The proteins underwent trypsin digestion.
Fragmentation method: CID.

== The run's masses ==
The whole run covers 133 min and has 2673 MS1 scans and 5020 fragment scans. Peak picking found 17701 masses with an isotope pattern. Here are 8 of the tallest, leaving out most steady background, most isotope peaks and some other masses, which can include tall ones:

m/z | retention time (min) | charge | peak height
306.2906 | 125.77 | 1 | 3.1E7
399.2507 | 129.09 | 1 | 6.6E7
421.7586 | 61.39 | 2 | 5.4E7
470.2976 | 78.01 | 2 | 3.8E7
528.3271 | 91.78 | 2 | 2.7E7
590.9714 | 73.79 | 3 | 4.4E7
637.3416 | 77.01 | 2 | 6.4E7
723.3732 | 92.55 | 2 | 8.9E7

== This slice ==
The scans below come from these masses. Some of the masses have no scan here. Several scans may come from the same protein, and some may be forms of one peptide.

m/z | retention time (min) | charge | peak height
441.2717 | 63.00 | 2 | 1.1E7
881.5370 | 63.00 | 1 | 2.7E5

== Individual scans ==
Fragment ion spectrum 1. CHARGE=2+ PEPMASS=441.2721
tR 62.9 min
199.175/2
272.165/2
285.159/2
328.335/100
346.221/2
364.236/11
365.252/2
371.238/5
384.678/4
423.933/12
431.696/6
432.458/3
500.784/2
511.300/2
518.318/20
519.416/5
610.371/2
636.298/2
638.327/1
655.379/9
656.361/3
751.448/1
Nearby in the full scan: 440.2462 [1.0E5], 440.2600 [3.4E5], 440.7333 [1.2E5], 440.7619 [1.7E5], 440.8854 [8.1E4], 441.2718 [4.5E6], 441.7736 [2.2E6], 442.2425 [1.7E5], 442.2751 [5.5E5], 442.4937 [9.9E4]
Annotation: 272.165 [y2+], 371.238 [y3+], 518.318 [y4+], 655.379 [y5+], 364.236 [b3+], 511.300 [b4+], 610.371 [b5+], 638.327 [y5-NH3+], 751.448 [y6-NH3+], 346.221 [b3-H2O+], 199.175 [a2+]
Suggested sequence: LIHFVPR (confidence 99%)

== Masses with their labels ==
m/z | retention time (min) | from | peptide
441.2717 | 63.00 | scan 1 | LIHFVPR
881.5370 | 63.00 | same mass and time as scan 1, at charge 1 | LIHFVPR